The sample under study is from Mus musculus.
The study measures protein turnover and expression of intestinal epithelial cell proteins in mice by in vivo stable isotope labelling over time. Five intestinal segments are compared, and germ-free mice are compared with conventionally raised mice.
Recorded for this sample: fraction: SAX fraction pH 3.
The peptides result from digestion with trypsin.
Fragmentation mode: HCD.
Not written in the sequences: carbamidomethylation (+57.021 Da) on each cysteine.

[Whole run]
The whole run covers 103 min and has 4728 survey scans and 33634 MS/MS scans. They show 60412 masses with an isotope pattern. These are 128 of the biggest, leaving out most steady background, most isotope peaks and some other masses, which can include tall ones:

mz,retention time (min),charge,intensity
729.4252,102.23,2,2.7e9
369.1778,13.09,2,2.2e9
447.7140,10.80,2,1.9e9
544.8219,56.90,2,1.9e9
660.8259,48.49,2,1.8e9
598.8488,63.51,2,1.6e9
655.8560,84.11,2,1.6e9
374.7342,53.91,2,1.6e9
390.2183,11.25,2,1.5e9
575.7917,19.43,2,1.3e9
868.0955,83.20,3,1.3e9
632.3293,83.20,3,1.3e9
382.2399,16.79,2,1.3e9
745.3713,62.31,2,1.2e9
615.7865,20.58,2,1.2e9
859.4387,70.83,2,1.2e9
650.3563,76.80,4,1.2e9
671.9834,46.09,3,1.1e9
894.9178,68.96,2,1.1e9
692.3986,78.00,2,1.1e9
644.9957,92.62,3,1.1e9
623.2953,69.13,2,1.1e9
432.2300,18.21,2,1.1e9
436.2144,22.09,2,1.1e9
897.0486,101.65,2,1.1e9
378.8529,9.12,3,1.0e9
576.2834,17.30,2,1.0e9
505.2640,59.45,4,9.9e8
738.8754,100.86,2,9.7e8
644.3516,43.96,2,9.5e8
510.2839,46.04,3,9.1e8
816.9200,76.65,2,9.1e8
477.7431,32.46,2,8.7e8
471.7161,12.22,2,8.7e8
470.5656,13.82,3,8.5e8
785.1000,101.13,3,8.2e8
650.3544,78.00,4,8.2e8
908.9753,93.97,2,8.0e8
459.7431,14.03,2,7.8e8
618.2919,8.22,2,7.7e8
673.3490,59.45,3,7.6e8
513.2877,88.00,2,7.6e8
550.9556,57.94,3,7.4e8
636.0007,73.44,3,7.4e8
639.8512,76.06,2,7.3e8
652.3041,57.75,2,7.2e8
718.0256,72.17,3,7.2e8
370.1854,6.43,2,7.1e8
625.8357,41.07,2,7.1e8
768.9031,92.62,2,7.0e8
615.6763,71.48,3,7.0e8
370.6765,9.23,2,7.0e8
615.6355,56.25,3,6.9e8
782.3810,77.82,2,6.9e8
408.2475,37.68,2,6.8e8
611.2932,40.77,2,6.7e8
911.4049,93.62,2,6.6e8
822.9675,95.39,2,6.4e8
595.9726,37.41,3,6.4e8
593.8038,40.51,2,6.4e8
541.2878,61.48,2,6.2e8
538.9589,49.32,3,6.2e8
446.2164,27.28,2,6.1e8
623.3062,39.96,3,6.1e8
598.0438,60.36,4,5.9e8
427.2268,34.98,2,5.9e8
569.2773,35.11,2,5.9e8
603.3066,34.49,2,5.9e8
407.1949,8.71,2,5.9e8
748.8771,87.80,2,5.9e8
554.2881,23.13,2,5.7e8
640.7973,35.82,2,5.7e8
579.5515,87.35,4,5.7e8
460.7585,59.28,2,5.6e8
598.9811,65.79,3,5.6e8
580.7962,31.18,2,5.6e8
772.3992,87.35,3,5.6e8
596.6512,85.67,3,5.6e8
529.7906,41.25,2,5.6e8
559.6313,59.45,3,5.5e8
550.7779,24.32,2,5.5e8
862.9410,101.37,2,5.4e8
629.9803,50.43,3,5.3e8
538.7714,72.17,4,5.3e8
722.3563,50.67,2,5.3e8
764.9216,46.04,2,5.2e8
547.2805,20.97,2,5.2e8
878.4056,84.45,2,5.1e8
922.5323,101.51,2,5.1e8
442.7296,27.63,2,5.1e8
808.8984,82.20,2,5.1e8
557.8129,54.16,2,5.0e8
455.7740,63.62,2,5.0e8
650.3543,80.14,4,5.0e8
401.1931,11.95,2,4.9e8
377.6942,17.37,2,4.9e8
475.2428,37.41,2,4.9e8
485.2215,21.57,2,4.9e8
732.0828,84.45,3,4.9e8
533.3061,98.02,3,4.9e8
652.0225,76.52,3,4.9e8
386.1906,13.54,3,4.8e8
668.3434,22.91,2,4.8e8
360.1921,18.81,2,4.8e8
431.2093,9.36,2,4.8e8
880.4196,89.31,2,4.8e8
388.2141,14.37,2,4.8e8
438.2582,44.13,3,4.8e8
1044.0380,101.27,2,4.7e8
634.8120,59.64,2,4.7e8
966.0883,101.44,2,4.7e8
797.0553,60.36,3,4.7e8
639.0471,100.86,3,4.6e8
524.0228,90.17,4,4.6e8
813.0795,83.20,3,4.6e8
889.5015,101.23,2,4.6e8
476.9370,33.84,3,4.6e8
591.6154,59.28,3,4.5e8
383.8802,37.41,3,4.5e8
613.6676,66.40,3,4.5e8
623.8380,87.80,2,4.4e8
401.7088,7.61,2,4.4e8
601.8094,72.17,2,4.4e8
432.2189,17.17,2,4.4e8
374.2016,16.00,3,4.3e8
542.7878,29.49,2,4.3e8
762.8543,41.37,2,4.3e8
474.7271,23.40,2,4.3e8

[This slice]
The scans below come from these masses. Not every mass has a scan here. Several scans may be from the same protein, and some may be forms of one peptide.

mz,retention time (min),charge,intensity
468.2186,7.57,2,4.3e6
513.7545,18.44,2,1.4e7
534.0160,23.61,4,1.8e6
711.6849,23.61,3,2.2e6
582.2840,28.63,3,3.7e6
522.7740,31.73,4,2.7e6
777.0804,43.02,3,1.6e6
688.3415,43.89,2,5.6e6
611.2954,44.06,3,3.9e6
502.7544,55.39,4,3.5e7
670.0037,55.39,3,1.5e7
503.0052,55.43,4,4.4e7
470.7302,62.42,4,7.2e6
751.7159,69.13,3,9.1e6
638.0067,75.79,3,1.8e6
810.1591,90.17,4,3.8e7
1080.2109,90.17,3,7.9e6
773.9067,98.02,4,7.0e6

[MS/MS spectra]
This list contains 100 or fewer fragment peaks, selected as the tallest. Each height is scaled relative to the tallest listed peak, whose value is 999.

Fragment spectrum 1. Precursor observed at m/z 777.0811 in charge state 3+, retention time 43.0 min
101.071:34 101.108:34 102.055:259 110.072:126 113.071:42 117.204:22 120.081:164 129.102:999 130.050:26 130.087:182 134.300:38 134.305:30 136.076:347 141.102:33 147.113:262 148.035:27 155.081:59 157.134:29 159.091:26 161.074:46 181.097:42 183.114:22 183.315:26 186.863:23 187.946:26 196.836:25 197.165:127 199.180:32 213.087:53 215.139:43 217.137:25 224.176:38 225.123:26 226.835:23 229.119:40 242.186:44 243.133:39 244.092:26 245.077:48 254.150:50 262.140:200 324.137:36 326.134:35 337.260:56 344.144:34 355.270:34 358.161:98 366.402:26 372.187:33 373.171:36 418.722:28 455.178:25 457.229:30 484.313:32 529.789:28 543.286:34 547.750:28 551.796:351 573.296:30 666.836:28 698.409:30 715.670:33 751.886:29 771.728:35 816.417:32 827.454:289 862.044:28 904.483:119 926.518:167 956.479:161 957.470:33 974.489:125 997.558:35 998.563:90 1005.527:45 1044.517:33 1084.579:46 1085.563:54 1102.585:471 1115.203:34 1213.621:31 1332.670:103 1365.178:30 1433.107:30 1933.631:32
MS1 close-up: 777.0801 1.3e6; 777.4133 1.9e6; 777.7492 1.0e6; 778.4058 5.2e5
Peak annotations: 147.113 = y(1) +K | 262.140 = y(2) +D | 904.483 = y(8) | 1005.527 = y(9) +T | 1102.585 = y(10) +P | 551.796 = y(10)^2 | 1332.670 = y(12) +TE | 666.836 = y(12)^2 | 751.886 = y(14)^2 +VA | 816.417 = y(15)^2 +E | 1044.517 = y(19)^2 | 242.186 = b(2) +KL | 355.270 = b(3) +L | 484.313 = b(4) +E | 698.409 = b(6) +DV | 827.454 = b(7) +E | 926.518 = b(8) +V | 997.558 = b(9) +A | 129.102 = y(1)-H2O | 130.087 = y(1)-NH3 | 372.187 = y(3)-H2O | 373.171 = y(3)-NH3 | 1084.579 = y(10)-H2O | 1085.563 = y(10)-NH3 | 543.286 = y(10)-NH3^2 | 1213.621 = y(11)-H2O | 224.176 = b(2)-H2O | 337.260 = b(3)-H2O | 101.108 = a(1) | 215.139 = internal TI | 225.123 = internal LE-H2O | 229.119 = internal VE | 243.133 = internal LE | 244.092 = internal QD | 245.077 = internal ED | 326.134 = internal EDV-H2O | 344.144 = internal EDV | 358.161 = internal LED | 457.229 = internal LEDV | 101.071 = imm(Q) | 102.055 = imm(E)
First choice: KLLEDVEVATEPTGSRTIQDK (high, 99%)
Protein: Immunoglobulin-binding protein 1 (Igbp1, Q61249)

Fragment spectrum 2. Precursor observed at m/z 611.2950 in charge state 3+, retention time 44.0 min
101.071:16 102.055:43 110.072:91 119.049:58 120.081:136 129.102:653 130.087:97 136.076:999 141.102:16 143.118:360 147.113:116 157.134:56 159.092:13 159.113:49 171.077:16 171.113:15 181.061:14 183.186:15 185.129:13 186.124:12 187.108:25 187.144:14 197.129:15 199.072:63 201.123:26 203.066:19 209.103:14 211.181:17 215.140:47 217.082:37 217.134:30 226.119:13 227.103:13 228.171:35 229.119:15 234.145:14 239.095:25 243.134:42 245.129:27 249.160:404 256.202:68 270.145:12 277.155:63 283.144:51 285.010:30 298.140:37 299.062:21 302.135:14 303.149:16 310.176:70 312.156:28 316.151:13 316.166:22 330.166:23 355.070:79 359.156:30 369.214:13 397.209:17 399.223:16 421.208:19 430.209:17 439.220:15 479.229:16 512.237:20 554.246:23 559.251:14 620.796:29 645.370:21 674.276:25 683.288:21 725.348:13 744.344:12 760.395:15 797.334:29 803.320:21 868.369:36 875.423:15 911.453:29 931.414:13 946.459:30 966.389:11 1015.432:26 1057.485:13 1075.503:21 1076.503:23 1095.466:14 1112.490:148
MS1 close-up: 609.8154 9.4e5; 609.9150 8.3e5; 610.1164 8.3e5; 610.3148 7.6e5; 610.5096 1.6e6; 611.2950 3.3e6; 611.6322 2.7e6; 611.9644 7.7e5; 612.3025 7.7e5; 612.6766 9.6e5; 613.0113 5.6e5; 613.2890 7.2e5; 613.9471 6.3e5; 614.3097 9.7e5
Peak annotations: 147.113 = y(1) +K | 310.176 = y(2) +Y | 439.220 = y(3) +E | 554.246 = y(4) +D | 683.288 = y(5) +E | 797.334 = y(6) +N | 868.369 = y(7) +A | 1015.432 = y(8) +F | 1112.490 = y(9) +P | 620.796 = y(10)^2 +K | 277.155 = b(2) +YL | 129.102 = y(1)-H2O | 130.087 = y(1)-NH3 | 421.208 = y(3)-H2O | 1095.466 = y(9)-NH3 | 249.160 = a(2) | 159.113 = internal SV-CO | 187.108 = internal SV | 199.072 = internal ES-H2O | 215.140 = internal LE-CO | 217.082 = internal ES | 217.134 = internal PF-CO | 228.171 = internal VK | 243.134 = internal LE | 245.129 = internal PF | 298.140 = internal ESV-H2O | 312.156 = internal LES-H2O | 316.151 = internal ESV | 316.166 = internal PFA | 330.166 = internal LES | 430.209 = internal PFAN | 559.251 = internal PFANE | 674.276 = internal PFANED | 102.055 = imm(E) | 120.081 = imm(F) | 136.076 = imm(Y)
First choice: YLESVKPFANEDEYK (high, 99%)
Protein: Peroxisomal carnitine O-octanoyltransferase (Crot, Q9DC50)
Probably co-isolated: FYSVNVDYSK, 2+, precursor 611.29. Ions: 234.145 = y(2) | 397.209 = y(3) | 512.237 = y(4) | 725.348 = y(6) | 911.453 = y(8)

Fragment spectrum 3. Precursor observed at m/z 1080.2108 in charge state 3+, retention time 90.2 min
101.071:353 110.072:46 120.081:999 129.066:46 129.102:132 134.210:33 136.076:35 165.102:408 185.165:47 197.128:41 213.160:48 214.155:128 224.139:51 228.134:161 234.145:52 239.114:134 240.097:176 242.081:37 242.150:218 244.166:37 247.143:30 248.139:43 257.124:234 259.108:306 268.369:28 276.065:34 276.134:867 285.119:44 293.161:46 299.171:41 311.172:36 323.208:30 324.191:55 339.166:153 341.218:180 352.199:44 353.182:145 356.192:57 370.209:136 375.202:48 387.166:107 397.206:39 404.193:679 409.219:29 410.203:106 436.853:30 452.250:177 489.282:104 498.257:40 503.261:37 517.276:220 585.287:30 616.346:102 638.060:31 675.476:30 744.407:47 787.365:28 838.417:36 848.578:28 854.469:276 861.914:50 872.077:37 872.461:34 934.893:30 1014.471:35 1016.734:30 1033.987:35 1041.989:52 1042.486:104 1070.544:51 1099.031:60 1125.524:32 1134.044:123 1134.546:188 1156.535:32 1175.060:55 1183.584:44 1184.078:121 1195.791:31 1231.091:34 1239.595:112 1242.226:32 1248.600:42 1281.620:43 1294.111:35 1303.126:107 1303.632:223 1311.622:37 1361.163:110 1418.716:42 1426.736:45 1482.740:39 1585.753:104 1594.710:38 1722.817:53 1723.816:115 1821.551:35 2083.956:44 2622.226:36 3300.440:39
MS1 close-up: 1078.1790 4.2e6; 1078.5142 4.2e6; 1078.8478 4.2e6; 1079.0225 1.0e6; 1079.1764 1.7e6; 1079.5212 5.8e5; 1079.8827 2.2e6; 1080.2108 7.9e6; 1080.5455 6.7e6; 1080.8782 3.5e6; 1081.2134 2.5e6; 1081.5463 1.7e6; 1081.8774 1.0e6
Peak annotations: 234.145 = y(2) +SK | 397.206 = y(3) +Y | 498.257 = y(4) +T | 585.287 = y(5) +S | 854.469 = y(7) +RL | 1070.544 = y(9) +TD | 1585.753 = y(13) | 1722.817 = y(14) +H | 861.914 = y(14)^2 | 1041.989 = y(18)^2 | 1134.044 = y(20)^2 +AL | 1183.584 = y(21)^2 +V | 1311.622 = y(23)^2 +QQ | 1361.163 = y(24)^2 +V | 276.134 = b(2) +FQ | 404.193 = b(3) +Q | 517.276 = b(4) +L | 616.346 = b(5) +V | 744.407 = b(6) +Q | 872.461 = b(7) +Q | 129.102 = y(1)-H2O | 1125.524 = y(20)-NH3^2 | 1175.060 = y(21)-NH3^2 | 1303.126 = y(23)-NH3^2 | 259.108 = b(2)-NH3 | 387.166 = b(3)-NH3 | 1426.736 = b(13)-H2O | 1184.078 = b(21)-NH3^2 | 248.139 = a(2) | 489.282 = a(4) | 185.165 = internal LV-CO | 213.160 = internal LV | 214.155 = internal QL-CO | 228.134 = internal VQ | 242.150 = internal QL | 257.124 = internal QQ | 299.171 = internal QVA | 341.218 = internal QLV | 356.192 = internal VQQ | 370.209 = internal QQL | 101.071 = imm(Q) | 110.072 = imm(H) | 120.081 = imm(F) | 136.076 = imm(Y) | 1042.486 = y(18)^2 isotope | 1134.546 = y(20)^2 isotope | 1303.632 = y(23)-NH3^2 isotope | 1723.816 = y(14) isotope
First choice: FQQLVQQVALGTMAHCQNLTDRLSTYSK with an M+1 precursor (high, 99%)
Protein: Elongation factor Ts, mitochondrial (Tsfm, Q9CZR8)

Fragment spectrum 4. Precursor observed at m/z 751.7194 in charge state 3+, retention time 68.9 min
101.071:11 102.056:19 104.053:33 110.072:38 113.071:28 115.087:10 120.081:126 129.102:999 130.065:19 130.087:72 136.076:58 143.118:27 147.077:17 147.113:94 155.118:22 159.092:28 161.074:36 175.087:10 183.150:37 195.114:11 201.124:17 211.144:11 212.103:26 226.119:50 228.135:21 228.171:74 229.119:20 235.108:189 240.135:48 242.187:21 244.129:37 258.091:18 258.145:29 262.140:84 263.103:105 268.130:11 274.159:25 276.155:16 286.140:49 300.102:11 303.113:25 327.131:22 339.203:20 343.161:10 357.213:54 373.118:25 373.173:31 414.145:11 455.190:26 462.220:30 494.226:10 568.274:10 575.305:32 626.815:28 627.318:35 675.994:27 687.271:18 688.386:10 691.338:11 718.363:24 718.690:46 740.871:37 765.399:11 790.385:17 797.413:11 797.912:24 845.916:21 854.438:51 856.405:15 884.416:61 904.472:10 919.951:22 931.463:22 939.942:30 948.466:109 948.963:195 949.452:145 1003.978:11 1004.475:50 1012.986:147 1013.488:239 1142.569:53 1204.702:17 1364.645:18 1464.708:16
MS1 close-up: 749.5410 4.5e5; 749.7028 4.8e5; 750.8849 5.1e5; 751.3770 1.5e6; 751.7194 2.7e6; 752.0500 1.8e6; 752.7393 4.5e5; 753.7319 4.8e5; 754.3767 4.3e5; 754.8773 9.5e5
Peak annotations: 147.113 = y(1) +K | 262.140 = y(2) +D | 462.220 = y(4) +AE | 575.305 = y(5) +L | 688.386 = y(6) +I | 1142.569 = y(10) | 263.103 = b(2) +DF | 129.102 = y(1)-H2O | 130.087 = y(1)-NH3 | 244.129 = y(2)-H2O | 373.173 = y(3)-H2O | 627.318 = y(11)-NH3^2 | 235.108 = a(2) | 327.131 = internal PND | 357.213 = internal LDK | 455.190 = internal PNDQ | 494.226 = internal DKYS | 568.274 = internal PNDQI | 101.071 = imm(Q) | 102.056 = imm(E) | 120.081 = imm(F) | 136.076 = imm(Y)
First choice: DFLDKYSLKPNDQILAEDK with an M+1 precursor (fairly high, 90%)
Protein: Adenosine kinase (Adk, P55264)

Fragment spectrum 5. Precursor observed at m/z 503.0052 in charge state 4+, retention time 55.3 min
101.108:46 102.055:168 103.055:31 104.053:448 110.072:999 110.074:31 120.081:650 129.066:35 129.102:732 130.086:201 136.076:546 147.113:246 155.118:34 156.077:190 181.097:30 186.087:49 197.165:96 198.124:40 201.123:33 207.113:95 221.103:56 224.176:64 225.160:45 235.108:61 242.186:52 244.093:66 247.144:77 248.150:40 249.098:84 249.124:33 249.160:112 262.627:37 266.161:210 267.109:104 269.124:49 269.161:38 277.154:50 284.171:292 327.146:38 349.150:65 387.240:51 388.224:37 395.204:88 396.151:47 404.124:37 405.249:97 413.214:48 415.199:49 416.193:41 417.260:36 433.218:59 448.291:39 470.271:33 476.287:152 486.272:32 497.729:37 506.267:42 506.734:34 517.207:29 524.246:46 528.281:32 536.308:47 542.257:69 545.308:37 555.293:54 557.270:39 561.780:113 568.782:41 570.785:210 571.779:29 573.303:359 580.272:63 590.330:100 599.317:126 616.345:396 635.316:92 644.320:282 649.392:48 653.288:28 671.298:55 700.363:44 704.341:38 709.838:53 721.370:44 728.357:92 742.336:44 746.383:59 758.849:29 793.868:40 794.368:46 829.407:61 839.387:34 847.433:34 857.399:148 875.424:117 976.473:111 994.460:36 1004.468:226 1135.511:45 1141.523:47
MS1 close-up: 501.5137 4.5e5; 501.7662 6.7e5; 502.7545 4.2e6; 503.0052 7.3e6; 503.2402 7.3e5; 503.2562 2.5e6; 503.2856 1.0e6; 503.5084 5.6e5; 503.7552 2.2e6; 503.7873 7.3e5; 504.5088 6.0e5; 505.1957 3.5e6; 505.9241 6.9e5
Peak annotations: 147.113 = y(1) +K | 284.171 = y(2) +H | 413.214 = y(3) +E | 207.113 = y(3)^2 | 542.257 = y(4) +E | 671.298 = y(5) +E | 742.336 = y(6) +A | 506.267 = y(8)^2 +RL | 570.785 = y(9)^2 +E | 644.320 = y(10)^2 +F | 709.838 = y(11)^2 +M | 242.186 = b(2) +KL | 405.249 = b(3) +Y | 476.287 = b(4) +A | 590.330 = b(5) +N | 721.370 = b(6) +M | 129.102 = y(1)-H2O | 130.086 = y(1)-NH3 | 266.161 = y(2)-H2O | 395.204 = y(3)-H2O | 524.246 = y(4)-H2O | 262.627 = y(4)-H2O^2 | 653.288 = y(5)-H2O | 327.146 = y(5)-H2O^2 | 561.780 = y(9)-H2O^2 | 635.316 = y(10)-H2O^2 | 793.868 = y(13)-NH3^2 | 224.176 = b(2)-H2O | 225.160 = b(2)-NH3 | 387.240 = b(3)-H2O | 388.224 = b(3)-NH3 | 573.303 = b(5)-NH3 | 704.341 = b(6)-NH3 | 568.782 = b(9)-NH3^2 | 101.108 = a(1) | 448.291 = a(4) | 186.087 = internal AN | 235.108 = internal YA | 249.098 = internal EH-H2O | 249.160 = internal LY-CO | 267.109 = internal EH | 277.154 = internal LY | 349.150 = internal YAN | 396.151 = internal EEH | 433.218 = internal FER | 470.271 = internal ERLA | 102.055 = imm(E) | 104.053 = imm(M) | 110.072 = imm(H) | 120.081 = imm(F) | 136.076 = imm(Y) | 794.368 = y(13)-NH3^2 isotope
First choice: KLYANMFERLAEEEHK with an M+1 precursor (high, 99%)
Protein: Peptidyl-prolyl cis-trans isomerase FKBP4 (Fkbp4, P30416)

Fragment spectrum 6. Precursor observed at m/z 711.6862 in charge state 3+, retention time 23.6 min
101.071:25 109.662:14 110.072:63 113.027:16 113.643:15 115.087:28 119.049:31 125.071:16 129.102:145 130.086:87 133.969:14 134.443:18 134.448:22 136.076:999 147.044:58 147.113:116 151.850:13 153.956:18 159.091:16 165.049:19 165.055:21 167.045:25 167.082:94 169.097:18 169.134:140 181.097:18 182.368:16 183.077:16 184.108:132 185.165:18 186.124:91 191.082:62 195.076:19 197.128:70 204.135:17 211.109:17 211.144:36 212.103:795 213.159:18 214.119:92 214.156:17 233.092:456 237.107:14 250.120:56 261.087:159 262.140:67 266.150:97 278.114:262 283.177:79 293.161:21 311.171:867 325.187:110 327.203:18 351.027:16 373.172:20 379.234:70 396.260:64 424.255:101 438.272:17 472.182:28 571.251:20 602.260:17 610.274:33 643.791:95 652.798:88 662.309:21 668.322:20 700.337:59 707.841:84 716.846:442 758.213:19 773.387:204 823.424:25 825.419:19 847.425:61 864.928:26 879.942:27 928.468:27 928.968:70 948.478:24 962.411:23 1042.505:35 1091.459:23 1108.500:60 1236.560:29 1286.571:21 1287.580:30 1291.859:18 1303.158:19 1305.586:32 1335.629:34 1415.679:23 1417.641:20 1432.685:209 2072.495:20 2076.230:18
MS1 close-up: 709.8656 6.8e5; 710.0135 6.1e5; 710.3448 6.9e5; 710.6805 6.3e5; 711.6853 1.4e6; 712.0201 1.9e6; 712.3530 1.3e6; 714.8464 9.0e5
Peak annotations: 147.113 = y(1) +K | 262.140 = y(2) +D | 662.309 = y(5) +RDE | 847.425 = y(7) +GK | 948.478 = y(8) +T | 1108.500 = y(9) +C | 1236.560 = y(10) +Q | 1335.629 = y(11) +V | 668.322 = y(11)^2 | 1432.685 = y(12) +P | 716.846 = y(12)^2 | 773.387 = y(13)^2 +L | 879.942 = y(15)^2 +NV | 928.468 = y(16)^2 +P | 278.114 = b(2) +YN | 129.102 = y(1)-H2O | 130.086 = y(1)-NH3 | 373.172 = y(3)-H2O | 610.274 = y(10)-NH3^2 | 707.841 = y(12)-H2O^2 | 261.087 = b(2)-NH3 | 472.182 = b(4)-NH3 | 571.251 = b(5)-NH3 | 250.120 = a(2) | 311.171 = internal PNV | 325.187 = internal PVQ | 327.203 = internal NVL | 424.255 = internal PNVL | 438.272 = internal LPVQ | 101.071 = imm(Q) | 136.076 = imm(Y)
First choice: YNPNVLPVQCTGKRDEDK (high, 99%)
Protein: Sodium/potassium-transporting ATPase subunit beta-1 (Atp1b1, P14094)

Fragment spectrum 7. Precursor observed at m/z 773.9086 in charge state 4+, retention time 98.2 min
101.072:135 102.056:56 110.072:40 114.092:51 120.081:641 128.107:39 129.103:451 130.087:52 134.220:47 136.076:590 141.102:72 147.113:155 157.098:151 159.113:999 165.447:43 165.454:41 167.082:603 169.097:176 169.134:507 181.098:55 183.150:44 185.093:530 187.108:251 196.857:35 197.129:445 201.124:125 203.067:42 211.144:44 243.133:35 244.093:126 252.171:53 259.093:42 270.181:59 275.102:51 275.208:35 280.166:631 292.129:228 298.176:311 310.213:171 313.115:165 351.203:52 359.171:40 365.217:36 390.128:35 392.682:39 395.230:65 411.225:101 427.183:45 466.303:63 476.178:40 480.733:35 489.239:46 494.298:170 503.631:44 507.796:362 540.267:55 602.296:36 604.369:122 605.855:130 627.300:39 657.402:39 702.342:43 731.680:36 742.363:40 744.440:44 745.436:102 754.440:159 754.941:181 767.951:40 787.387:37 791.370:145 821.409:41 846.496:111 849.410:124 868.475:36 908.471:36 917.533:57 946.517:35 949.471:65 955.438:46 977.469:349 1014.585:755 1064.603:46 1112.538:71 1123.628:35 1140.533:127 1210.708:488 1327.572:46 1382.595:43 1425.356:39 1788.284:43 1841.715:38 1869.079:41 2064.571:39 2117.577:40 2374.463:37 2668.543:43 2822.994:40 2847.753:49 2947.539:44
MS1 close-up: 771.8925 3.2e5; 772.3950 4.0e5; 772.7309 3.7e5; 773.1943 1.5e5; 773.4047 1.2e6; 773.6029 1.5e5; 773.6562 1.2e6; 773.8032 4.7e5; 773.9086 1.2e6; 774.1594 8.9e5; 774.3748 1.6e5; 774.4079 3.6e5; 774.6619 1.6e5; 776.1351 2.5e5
Peak annotations: 147.113 = y(1) +K | 275.208 = y(2) +K | 159.113 = y(4)^3 +SL | 604.369 = y(5) +E | 846.496 = y(7) +LE | 917.533 = y(8) +A | 1014.585 = y(9) +P | 507.796 = y(9)^2 | 1210.708 = y(11) +PV | 605.855 = y(11)^2 | 754.440 = y(14)^2 +PSL | 187.108 = b(2) +SV | 702.342 = b(6) | 849.410 = b(7) +F | 977.469 = b(8) +Q | 489.239 = b(8)^2 | 1140.533 = b(9) +Y | 129.103 = y(1)-H2O | 130.087 = y(1)-NH3 | 745.436 = y(14)-H2O^2 | 169.097 = b(2)-H2O | 427.183 = b(4)-H2O | 949.471 = a(8) | 1112.538 = a(9) | 157.098 = internal PS-CO | 167.082 = internal PS-H2O | 169.134 = internal PV-CO | 183.150 = internal LP-CO | 185.093 = internal PS | 197.129 = internal PV | 201.124 = internal SL | 203.067 = internal DS | 211.144 = internal LP | 243.133 = internal LE | 244.093 = internal QD | 259.093 = internal EE | 280.166 = internal SLP-H2O | 292.129 = internal QY | 298.176 = internal SLP | 310.213 = internal LPV | 365.217 = internal PVPA | 395.230 = internal PSLP | 411.225 = internal PALE | 494.298 = internal PSLPV | 540.267 = internal PALEE | 627.300 = internal PALEES | 101.072 = imm(Q) | 102.056 = imm(E) | 120.081 = imm(F) | 136.076 = imm(Y) | 754.941 = y(14)^2 isotope
First choice: SVEERTFQYQDSLPSLPVPALEESLKK with an M+2 precursor (high, 99%)
Protein: Peroxisomal carnitine O-octanoyltransferase (Crot, Q9DC50)

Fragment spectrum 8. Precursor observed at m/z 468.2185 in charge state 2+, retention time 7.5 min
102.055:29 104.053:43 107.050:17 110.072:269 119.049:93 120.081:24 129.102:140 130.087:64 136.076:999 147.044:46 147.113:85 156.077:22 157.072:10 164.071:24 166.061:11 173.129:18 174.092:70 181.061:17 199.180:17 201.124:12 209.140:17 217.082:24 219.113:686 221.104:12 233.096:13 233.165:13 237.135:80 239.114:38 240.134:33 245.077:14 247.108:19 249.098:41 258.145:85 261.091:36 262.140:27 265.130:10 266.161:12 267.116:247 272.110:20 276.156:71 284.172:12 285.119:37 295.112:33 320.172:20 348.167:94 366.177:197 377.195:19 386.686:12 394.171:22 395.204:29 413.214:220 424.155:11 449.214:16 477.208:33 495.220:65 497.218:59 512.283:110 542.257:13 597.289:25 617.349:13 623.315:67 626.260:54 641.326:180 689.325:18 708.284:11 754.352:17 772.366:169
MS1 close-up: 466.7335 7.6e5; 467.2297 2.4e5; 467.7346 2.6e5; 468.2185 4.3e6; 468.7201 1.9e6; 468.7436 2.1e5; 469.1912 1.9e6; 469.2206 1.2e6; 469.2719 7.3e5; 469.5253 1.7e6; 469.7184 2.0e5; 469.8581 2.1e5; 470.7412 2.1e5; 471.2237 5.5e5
Peak annotations: 147.113 = y(1) +K | 276.156 = y(2) +E | 413.214 = y(3) +H | 512.283 = y(4) +V | 641.326 = y(5) +E | 772.366 = y(6) +M | 386.686 = y(6)^2 | 295.112 = b(2) +YM | 424.155 = b(3) +E | 129.102 = y(1)-H2O | 130.087 = y(1)-NH3 | 258.145 = y(2)-H2O | 395.204 = y(3)-H2O | 623.315 = y(5)-H2O | 754.352 = y(6)-H2O | 267.116 = a(2) | 209.140 = internal VH-CO | 233.096 = internal ME-CO | 237.135 = internal VH | 261.091 = internal ME | 348.167 = internal EVH-H2O | 366.177 = internal EVH | 495.220 = internal EVHE | 497.218 = internal MEVH | 102.055 = imm(E) | 104.053 = imm(M) | 110.072 = imm(H) | 136.076 = imm(Y)
First choice: YMEVHEK (high, 99%)
Protein: Tyrosine-protein phosphatase non-receptor type 23 (Ptpn23, Q6PB44)

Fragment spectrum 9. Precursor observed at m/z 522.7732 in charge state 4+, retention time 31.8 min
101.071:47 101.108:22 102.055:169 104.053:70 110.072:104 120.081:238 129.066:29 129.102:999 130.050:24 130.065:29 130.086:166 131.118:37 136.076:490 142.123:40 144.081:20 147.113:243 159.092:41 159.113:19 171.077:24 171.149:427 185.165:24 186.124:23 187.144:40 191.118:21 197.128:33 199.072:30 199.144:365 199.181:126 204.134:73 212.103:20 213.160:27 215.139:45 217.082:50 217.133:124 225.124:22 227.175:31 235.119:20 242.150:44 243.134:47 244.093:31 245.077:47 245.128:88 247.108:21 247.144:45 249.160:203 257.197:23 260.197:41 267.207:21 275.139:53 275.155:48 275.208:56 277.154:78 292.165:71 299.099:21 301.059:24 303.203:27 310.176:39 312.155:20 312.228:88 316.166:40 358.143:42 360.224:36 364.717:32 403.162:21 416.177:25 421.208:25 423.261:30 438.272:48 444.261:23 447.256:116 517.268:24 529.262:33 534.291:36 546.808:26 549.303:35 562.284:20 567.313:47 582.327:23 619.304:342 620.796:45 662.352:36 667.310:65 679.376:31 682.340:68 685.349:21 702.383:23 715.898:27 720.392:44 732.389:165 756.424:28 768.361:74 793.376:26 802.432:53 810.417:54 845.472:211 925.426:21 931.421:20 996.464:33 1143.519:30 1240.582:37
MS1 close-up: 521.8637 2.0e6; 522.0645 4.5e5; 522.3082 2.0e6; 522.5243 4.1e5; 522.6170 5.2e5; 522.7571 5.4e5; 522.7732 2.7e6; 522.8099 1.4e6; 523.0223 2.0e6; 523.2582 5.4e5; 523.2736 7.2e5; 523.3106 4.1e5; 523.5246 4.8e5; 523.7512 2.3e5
Peak annotations: 147.113 = y(1) +K | 275.208 = y(2) +K | 438.272 = y(3) +Y | 567.313 = y(4) +E | 682.340 = y(5) +D | 925.426 = y(7) +NE | 996.464 = y(8) +A | 1240.582 = y(10) +PF | 620.796 = y(10)^2 | 292.165 = b(2) +KY | 534.291 = b(4) +LE | 720.392 = b(6) +SV | 546.808 = b(9)^2 +KPF | 582.327 = b(10)^2 +A | 129.102 = y(1)-H2O | 130.086 = y(1)-NH3 | 257.197 = y(2)-H2O | 549.303 = y(4)-H2O | 275.155 = y(4)-H2O^2 | 793.376 = y(6)-H2O | 275.139 = b(2)-NH3 | 517.268 = b(4)-NH3 | 702.383 = b(6)-H2O | 101.108 = a(1) | 316.166 = internal PFA | 421.208 = internal EYK | 444.261 = internal KPFA | 102.055 = imm(E) | 120.081 = imm(F) | 136.076 = imm(Y)
First choice: KYLESVKPFANEDEYKK (high, 99%)
Protein: Peroxisomal carnitine O-octanoyltransferase (Crot, Q9DC50)

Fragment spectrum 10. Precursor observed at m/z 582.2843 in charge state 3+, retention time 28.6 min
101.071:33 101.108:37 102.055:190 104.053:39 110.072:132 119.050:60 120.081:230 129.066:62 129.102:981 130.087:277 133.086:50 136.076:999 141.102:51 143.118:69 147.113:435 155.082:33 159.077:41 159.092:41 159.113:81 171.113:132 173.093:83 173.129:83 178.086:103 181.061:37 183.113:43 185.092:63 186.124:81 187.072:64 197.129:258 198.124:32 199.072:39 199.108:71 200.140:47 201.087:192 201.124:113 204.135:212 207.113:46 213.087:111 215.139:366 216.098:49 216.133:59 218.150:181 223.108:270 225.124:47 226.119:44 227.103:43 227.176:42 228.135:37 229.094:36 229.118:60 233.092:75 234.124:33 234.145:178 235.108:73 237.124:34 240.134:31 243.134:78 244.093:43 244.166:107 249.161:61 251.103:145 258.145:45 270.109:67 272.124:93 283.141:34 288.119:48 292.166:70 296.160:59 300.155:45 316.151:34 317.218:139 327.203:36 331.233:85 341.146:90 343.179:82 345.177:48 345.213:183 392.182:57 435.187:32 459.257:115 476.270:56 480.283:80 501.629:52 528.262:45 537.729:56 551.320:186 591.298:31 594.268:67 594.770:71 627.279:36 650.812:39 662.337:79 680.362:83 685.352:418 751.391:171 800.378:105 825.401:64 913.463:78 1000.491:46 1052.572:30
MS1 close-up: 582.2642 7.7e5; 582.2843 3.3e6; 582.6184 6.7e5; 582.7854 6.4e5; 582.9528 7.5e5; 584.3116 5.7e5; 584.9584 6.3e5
Peak annotations: 147.113 = y(1) +K | 234.145 = y(2) +S | 476.270 = y(4) +LE | 591.298 = y(5) +D | 662.337 = y(6) +A | 825.401 = y(7) +Y | 216.133 = b(2) +KS | 237.124 = b(4)^2 +QE | 129.102 = y(1)-H2O | 130.087 = y(1)-NH3 | 345.177 = y(3)-H2O | 173.093 = y(3)-H2O^2 | 198.124 = b(2)-H2O | 199.108 = b(2)-NH3 | 101.108 = a(1) | 300.155 = internal ADL | 101.071 = imm(Q) | 102.055 = imm(E) | 120.081 = imm(F) | 136.076 = imm(Y)
First choice: KSQEGKDFYADLESK (high, 99%)
Protein: Tyrosine-protein phosphatase non-receptor type 23 (Ptpn23, Q6PB44)

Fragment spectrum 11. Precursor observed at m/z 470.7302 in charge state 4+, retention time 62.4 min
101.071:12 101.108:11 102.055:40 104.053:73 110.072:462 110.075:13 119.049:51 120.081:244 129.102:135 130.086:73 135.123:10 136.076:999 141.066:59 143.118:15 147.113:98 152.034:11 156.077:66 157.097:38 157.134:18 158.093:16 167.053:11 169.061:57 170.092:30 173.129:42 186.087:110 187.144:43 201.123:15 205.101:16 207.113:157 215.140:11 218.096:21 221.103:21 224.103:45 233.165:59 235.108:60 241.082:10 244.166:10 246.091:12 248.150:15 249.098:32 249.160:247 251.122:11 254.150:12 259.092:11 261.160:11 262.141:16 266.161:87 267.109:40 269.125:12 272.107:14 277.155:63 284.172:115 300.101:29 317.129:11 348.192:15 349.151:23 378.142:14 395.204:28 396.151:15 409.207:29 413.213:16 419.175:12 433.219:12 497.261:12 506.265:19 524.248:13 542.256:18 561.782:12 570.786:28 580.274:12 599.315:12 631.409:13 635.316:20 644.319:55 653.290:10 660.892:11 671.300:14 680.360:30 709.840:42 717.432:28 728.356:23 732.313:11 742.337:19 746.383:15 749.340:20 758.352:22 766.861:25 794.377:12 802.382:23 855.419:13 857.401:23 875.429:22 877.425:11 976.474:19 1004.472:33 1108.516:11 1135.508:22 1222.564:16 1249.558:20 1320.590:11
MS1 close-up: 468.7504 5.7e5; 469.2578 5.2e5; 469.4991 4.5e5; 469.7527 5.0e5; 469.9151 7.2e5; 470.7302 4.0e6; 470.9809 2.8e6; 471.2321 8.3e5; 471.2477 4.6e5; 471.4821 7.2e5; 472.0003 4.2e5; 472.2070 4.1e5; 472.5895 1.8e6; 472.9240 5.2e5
Peak annotations: 147.113 = y(1) +K | 284.172 = y(2) +H | 413.213 = y(3) +E | 207.113 = y(3)^2 | 542.256 = y(4) +E | 671.300 = y(5) +E | 742.337 = y(6) +A | 855.419 = y(7) +L | 506.265 = y(8)^2 +R | 570.786 = y(9)^2 +E | 644.319 = y(10)^2 +F | 709.840 = y(11)^2 +M | 766.861 = y(12)^2 +N | 802.382 = y(13)^2 +A | 277.155 = b(2) +LY | 348.192 = b(3) +A | 129.102 = y(1)-H2O | 130.086 = y(1)-NH3 | 266.161 = y(2)-H2O | 395.204 = y(3)-H2O | 524.248 = y(4)-H2O | 653.290 = y(5)-H2O | 497.261 = y(8)-H2O^2 | 561.782 = y(9)-H2O^2 | 635.316 = y(10)-H2O^2 | 758.352 = y(12)-NH3^2 | 249.160 = a(2) | 158.093 = internal AN-CO | 186.087 = internal AN | 218.096 = internal NM-CO | 235.108 = internal YA | 241.082 = internal EE-H2O | 246.091 = internal NM | 249.098 = internal EH-H2O | 259.092 = internal EE | 267.109 = internal EH | 317.129 = internal ANM | 349.151 = internal YAN | 378.142 = internal EEH-H2O | 396.151 = internal EEH | 433.219 = internal FER | 101.108 = imm(K) | 102.055 = imm(E) | 104.053 = imm(M) | 110.072 = imm(H) | 120.081 = imm(F) | 136.076 = imm(Y)
First choice: LYANMFERLAEEEHK (high, 99%)
Protein: Peptidyl-prolyl cis-trans isomerase FKBP4 (Fkbp4, P30416)

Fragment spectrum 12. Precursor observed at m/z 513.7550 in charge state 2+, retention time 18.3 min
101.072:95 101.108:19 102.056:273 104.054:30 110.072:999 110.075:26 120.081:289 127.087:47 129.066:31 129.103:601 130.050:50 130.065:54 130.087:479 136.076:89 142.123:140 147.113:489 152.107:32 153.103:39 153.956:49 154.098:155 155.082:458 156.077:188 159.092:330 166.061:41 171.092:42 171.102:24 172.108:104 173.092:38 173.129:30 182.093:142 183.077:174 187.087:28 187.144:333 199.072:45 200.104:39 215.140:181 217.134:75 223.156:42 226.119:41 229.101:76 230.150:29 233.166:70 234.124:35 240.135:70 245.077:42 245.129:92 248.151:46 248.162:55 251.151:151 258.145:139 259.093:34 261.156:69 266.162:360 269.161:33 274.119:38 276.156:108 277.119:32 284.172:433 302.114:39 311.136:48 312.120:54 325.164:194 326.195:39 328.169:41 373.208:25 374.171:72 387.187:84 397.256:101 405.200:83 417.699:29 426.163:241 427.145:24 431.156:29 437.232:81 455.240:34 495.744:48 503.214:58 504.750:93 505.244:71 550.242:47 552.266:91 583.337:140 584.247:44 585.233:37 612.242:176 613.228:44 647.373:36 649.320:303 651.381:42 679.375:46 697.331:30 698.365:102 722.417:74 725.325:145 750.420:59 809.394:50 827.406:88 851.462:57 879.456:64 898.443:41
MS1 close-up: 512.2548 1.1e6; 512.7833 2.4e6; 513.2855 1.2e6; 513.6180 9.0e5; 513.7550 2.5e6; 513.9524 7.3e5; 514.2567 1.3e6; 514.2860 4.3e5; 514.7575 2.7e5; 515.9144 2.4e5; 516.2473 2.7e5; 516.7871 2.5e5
Peak annotations: 147.113 = y(1) +K | 284.172 = y(2) +H | 397.256 = y(3) +L | 583.337 = y(4) +W | 698.365 = y(5) +D | 827.406 = y(6) +E | 898.443 = y(7) +A | 200.104 = b(2) +QA | 129.103 = y(1)-H2O | 130.087 = y(1)-NH3 | 266.162 = y(2)-H2O | 809.394 = y(6)-H2O | 405.200 = y(6)-H2O^2 | 182.093 = b(2)-H2O | 183.077 = b(2)-NH3 | 311.136 = b(3)-H2O | 312.120 = b(3)-NH3 | 426.163 = b(4)-H2O | 427.145 = b(4)-NH3 | 612.242 = b(5)-H2O | 613.228 = b(5)-NH3 | 725.325 = b(6)-H2O | 101.072 = a(1) | 172.108 = a(2) | 504.750 = precursor-H2O^2 | 505.244 = precursor-NH3^2 | 223.156 = internal LH-CO | 245.077 = internal ED | 251.151 = internal LH | 274.119 = internal DW-CO | 302.114 = internal DW | 431.156 = internal EDW | 437.232 = internal WLH | 101.108 = imm(K) | 102.056 = imm(E) | 110.072 = imm(H) | 159.092 = imm(W)
First choice: QAEDWLHK (high, 99%)
Protein: Elongation factor Ts, mitochondrial (Tsfm, Q9CZR8)

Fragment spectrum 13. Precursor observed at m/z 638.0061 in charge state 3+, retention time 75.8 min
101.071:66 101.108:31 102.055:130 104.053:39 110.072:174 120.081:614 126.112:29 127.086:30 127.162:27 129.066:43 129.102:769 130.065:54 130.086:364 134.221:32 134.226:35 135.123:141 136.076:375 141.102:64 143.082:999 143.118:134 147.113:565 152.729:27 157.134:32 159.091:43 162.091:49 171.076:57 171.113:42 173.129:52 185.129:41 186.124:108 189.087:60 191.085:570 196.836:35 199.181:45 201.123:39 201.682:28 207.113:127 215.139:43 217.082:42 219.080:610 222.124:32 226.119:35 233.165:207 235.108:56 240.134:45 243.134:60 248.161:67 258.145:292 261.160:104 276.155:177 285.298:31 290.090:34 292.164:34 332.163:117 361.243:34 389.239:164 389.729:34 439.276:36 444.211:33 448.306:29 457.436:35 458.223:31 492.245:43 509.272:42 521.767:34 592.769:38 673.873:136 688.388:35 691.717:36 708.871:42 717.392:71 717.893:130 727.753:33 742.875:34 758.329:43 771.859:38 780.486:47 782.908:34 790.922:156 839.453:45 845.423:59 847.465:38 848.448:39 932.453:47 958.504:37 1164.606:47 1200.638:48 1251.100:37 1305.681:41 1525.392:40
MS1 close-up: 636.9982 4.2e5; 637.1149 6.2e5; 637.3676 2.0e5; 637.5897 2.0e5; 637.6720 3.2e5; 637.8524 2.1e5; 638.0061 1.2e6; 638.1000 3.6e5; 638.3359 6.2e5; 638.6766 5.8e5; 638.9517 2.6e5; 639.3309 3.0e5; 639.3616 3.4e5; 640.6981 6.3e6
Peak annotations: 147.113 = y(1) +K | 276.155 = y(2) +E | 389.239 = y(3) +L | 673.873 = y(12)^2 | 717.392 = y(13)^2 +S | 790.922 = y(14)^2 +F | 847.465 = y(15)^2 +I | 219.080 = b(2) +SM | 332.163 = b(3) +I | 129.102 = y(1)-H2O | 130.086 = y(1)-NH3 | 258.145 = y(2)-H2O | 708.871 = y(13)-NH3^2 | 191.085 = a(2) | 143.118 = internal GI-CO | 171.113 = internal GI | 207.113 = internal FS-CO | 215.139 = internal LE-CO | 233.165 = internal IF-CO | 235.108 = internal FS | 243.134 = internal LE | 261.160 = internal IF | 101.108 = imm(K) | 102.055 = imm(E) | 104.053 = imm(M) | 120.081 = imm(F) | 136.076 = imm(Y)
First choice: SMIFSPASRVYNGILEK (fairly high, 90%)
Protein: Stromal interaction molecule 2 (Stim2, P83093)

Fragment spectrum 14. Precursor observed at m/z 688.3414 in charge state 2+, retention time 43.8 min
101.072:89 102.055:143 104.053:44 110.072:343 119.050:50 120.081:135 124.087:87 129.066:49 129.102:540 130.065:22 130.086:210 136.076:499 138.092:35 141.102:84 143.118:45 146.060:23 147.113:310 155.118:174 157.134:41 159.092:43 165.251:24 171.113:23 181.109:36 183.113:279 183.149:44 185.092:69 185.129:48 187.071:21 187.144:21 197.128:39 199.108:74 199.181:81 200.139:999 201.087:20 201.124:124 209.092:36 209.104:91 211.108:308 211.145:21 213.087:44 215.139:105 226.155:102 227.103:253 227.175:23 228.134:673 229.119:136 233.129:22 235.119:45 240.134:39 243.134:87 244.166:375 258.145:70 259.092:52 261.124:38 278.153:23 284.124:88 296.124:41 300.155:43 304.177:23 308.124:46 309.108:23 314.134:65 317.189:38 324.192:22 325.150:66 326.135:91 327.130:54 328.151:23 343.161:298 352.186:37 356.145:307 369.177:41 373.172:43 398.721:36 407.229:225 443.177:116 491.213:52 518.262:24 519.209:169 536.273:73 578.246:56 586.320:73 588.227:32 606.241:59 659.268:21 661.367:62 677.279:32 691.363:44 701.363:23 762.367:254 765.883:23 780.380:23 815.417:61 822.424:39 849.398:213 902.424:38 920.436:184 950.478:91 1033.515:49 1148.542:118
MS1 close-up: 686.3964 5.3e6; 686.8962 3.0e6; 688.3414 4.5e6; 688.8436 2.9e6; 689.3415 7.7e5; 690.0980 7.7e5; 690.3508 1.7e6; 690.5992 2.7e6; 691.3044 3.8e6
Peak annotations: 147.113 = y(1) +K | 244.166 = y(2) +P | 407.229 = y(3) +Y | 536.273 = y(4) +E | 762.367 = y(6) +PE | 849.398 = y(7) +S | 920.436 = y(8) +A | 1033.515 = y(9) +L | 1148.542 = y(10) +D | 228.134 = b(2) +NL | 343.161 = b(3) +D | 129.102 = y(1)-H2O | 130.086 = y(1)-NH3 | 226.155 = y(2)-H2O | 518.262 = y(4)-H2O | 373.172 = y(6)-NH3^2 | 902.424 = y(8)-H2O | 211.108 = b(2)-NH3 | 325.150 = b(3)-H2O | 326.135 = b(3)-NH3 | 200.139 = a(2) | 157.134 = internal LA-CO | 185.092 = internal SP | 185.129 = internal LA | 199.108 = internal PE-CO | 201.124 = internal LD-CO | 209.092 = internal PE-H2O | 227.103 = internal PE | 229.119 = internal LD | 233.129 = internal YP-CO | 259.092 = internal EE | 261.124 = internal YP | 296.124 = internal SPE-H2O | 300.155 = internal DLA | 314.134 = internal SPE | 356.145 = internal PEE | 443.177 = internal SPEE | 519.209 = internal PEEY | 102.055 = imm(E) | 136.076 = imm(Y)
First choice: NLDLASPEEYPK (high, 99%)
Protein: Protein PALS1 (Pals1, Q9JLB2)

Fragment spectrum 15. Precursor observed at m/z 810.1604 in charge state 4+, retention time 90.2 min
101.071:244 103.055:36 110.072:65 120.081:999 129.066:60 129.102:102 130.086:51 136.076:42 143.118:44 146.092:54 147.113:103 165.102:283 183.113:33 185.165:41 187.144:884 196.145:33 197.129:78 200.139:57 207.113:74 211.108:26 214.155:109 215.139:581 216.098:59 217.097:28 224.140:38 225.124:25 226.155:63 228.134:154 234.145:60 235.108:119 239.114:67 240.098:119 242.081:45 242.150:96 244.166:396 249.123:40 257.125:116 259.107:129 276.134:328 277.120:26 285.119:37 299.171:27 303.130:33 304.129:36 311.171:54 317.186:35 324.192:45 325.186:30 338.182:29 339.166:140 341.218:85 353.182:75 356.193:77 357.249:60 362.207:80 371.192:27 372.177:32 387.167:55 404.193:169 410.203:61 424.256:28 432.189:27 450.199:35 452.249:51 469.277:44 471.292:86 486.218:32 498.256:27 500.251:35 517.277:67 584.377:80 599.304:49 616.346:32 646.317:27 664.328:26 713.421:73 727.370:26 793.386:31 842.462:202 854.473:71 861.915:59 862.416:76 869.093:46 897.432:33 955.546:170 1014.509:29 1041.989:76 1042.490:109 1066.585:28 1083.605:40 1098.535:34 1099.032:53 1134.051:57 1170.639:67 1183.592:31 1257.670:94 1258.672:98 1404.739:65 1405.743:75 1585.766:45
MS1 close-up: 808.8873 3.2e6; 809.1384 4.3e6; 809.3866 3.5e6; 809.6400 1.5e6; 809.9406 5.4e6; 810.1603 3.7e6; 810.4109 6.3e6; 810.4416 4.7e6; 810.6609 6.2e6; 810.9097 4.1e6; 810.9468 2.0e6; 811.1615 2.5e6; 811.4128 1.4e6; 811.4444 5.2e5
Peak annotations: 147.113 = y(1) +K | 234.145 = y(2) +S | 498.256 = y(4) +TY | 854.473 = y(7) +RLS | 1585.766 = y(13) | 793.386 = y(13)^2 | 861.915 = y(14)^2 +H | 897.432 = y(15)^2 +A | 1041.989 = y(18)^2 +GTM | 1098.535 = y(19)^2 +L | 1134.051 = y(20)^2 +A | 1183.592 = y(21)^2 +V | 276.134 = b(2) +FQ | 404.193 = b(3) +Q | 517.277 = b(4) +L | 616.346 = b(5) +V | 129.102 = y(1)-H2O | 130.086 = y(1)-NH3 | 259.107 = b(2)-NH3 | 387.167 = b(3)-NH3 | 500.251 = b(4)-NH3 | 242.150 = internal ALG | 299.171 = internal QVA | 341.218 = internal QLV | 356.193 = internal VQQ | 469.277 = internal QQLV | 101.071 = imm(Q) | 110.072 = imm(H) | 120.081 = imm(F) | 136.076 = imm(Y) | 862.416 = y(14)^2 isotope | 1042.490 = y(18)^2 isotope | 1099.032 = y(19)^2 isotope
First choice: FQQLVQQVALGTMAHCQNLTDRLSTYSK (high, 99%)
Protein: Elongation factor Ts, mitochondrial (Tsfm, Q9CZR8)
Probably co-isolated: TLFSSQIEELNLPK, 2+, precursor 809.94. Ions: 215.139 = b(2) | 244.166 = y(2) | 357.249 = y(3) | 362.207 = b(3) | 471.292 = y(4) | 584.377 = y(5) | 664.328 = b(6) | 713.421 = y(6) | 842.462 = y(7) | 955.546 = y(8) | 1083.605 = y(9) | 1170.639 = y(10) | 1257.670 = y(11) | 1404.739 = y(12)

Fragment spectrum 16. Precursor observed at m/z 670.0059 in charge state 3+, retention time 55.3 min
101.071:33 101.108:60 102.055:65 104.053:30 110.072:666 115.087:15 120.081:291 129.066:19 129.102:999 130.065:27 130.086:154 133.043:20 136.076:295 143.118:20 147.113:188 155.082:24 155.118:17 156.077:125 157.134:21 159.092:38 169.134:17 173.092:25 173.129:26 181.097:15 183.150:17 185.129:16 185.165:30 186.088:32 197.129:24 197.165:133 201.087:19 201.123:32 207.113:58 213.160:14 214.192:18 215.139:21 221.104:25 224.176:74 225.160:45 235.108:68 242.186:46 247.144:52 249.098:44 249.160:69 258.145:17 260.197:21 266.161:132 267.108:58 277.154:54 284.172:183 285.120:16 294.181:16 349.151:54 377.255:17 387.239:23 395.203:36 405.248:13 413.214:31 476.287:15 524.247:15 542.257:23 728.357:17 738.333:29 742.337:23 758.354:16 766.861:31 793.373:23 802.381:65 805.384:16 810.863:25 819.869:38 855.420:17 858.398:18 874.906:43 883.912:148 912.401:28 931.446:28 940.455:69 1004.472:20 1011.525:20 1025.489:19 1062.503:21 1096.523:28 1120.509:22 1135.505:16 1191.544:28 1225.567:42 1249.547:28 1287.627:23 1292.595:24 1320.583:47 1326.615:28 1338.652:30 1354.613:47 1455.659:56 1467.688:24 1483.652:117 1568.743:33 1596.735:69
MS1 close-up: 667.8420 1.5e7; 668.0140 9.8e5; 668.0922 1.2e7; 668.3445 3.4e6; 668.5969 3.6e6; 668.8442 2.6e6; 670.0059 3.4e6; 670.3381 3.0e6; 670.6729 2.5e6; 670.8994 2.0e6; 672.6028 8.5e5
Against scan 11, the neutral mass is about 128.10 Da heavier. Shared peaks include scan 11's y(2), y(3), y(3)^2, y(4), y(6), y(7), y(12)^2 and y(13)^2. Shifted by that mass: scan 11's b(2) to 405.248 (b(3) here), b(3) to 476.287 (b(4) here).
Peak annotations: 147.113 = y(1) +K | 284.172 = y(2) +H | 413.214 = y(3) +E | 207.113 = y(3)^2 | 542.257 = y(4) +E | 742.337 = y(6) +AE | 855.420 = y(7) +L | 1011.525 = y(8) +R | 1287.627 = y(10) +FE | 766.861 = y(12)^2 +NM | 802.381 = y(13)^2 +A | 883.912 = y(14)^2 +Y | 940.455 = y(15)^2 +L | 242.186 = b(2) +KL | 405.248 = b(3) +Y | 476.287 = b(4) +A | 931.446 = b(15)^2 | 129.102 = y(1)-H2O | 130.086 = y(1)-NH3 | 266.161 = y(2)-H2O | 395.203 = y(3)-H2O | 524.247 = y(4)-H2O | 758.354 = y(12)-NH3^2 | 793.373 = y(13)-H2O^2 | 874.906 = y(14)-H2O^2 | 224.176 = b(2)-H2O | 225.160 = b(2)-NH3 | 387.239 = b(3)-H2O | 101.108 = a(1) | 214.192 = a(2) | 377.255 = a(3) | 157.134 = internal LA-CO | 173.092 = internal AE-CO | 185.129 = internal LA | 186.088 = internal AN | 201.087 = internal AE | 235.108 = internal YA | 249.098 = internal EH-H2O | 249.160 = internal LY-CO | 267.108 = internal EH | 277.154 = internal LY | 349.151 = internal YAN | 102.055 = imm(E) | 104.053 = imm(M) | 110.072 = imm(H) | 120.081 = imm(F) | 136.076 = imm(Y)
First choice: KLYANMFERLAEEEHK (high, 99%)
Protein: Peptidyl-prolyl cis-trans isomerase FKBP4 (Fkbp4, P30416)

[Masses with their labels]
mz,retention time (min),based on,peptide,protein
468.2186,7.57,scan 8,YMEVHEK,Ptpn23
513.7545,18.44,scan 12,QAEDWLHK,Tsfm
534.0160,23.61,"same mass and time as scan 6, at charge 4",YNPNVLPVQCTGKRDEDK,Atp1b1
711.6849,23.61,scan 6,YNPNVLPVQCTGKRDEDK,Atp1b1
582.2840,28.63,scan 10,KSQEGKDFYADLESK,Ptpn23
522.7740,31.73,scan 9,KYLESVKPFANEDEYKK,Crot
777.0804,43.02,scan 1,KLLEDVEVATEPTGSRTIQDK,Igbp1
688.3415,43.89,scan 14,NLDLASPEEYPK,Pals1
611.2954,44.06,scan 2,YLESVKPFANEDEYK,Crot
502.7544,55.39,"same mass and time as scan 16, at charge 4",KLYANMFERLAEEEHK,Fkbp4
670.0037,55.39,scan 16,KLYANMFERLAEEEHK,Fkbp4
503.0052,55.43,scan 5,KLYANMFERLAEEEHK with an M+1 precursor,Fkbp4
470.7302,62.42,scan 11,LYANMFERLAEEEHK,Fkbp4
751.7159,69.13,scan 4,DFLDKYSLKPNDQILAEDK with an M+1 precursor,Adk
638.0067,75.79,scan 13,SMIFSPASRVYNGILEK,Stim2
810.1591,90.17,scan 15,FQQLVQQVALGTMAHCQNLTDRLSTYSK,Tsfm
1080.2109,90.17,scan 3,FQQLVQQVALGTMAHCQNLTDRLSTYSK with an M+1 precursor,Tsfm
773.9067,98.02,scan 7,SVEERTFQYQDSLPSLPVPALEESLKK with an M+2 precursor,Crot

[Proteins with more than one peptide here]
- Scans 2, 7 and 9: 3 peptides of Peroxisomal carnitine O-octanoyltransferase (Crot, Q9DC50). These scans cover residues 8-50 of its 612 residues.
- Scans 3, 12 and 15: 2 peptides of Elongation factor Ts, mitochondrial (Tsfm, Q9CZR8). These scans cover residues 76-83 and 133-160 of its 324 residues.
- Scans 5, 11 and 16: 2 peptides of Peptidyl-prolyl cis-trans isomerase FKBP4 (Fkbp4, P30416). These scans cover residues 409-424 of its 458 residues.
- Scans 8 and 10: 2 peptides of Tyrosine-protein phosphatase non-receptor type 23 (Ptpn23, Q6PB44). These scans cover residues 503-509 and 673-687 of its 1692 residues.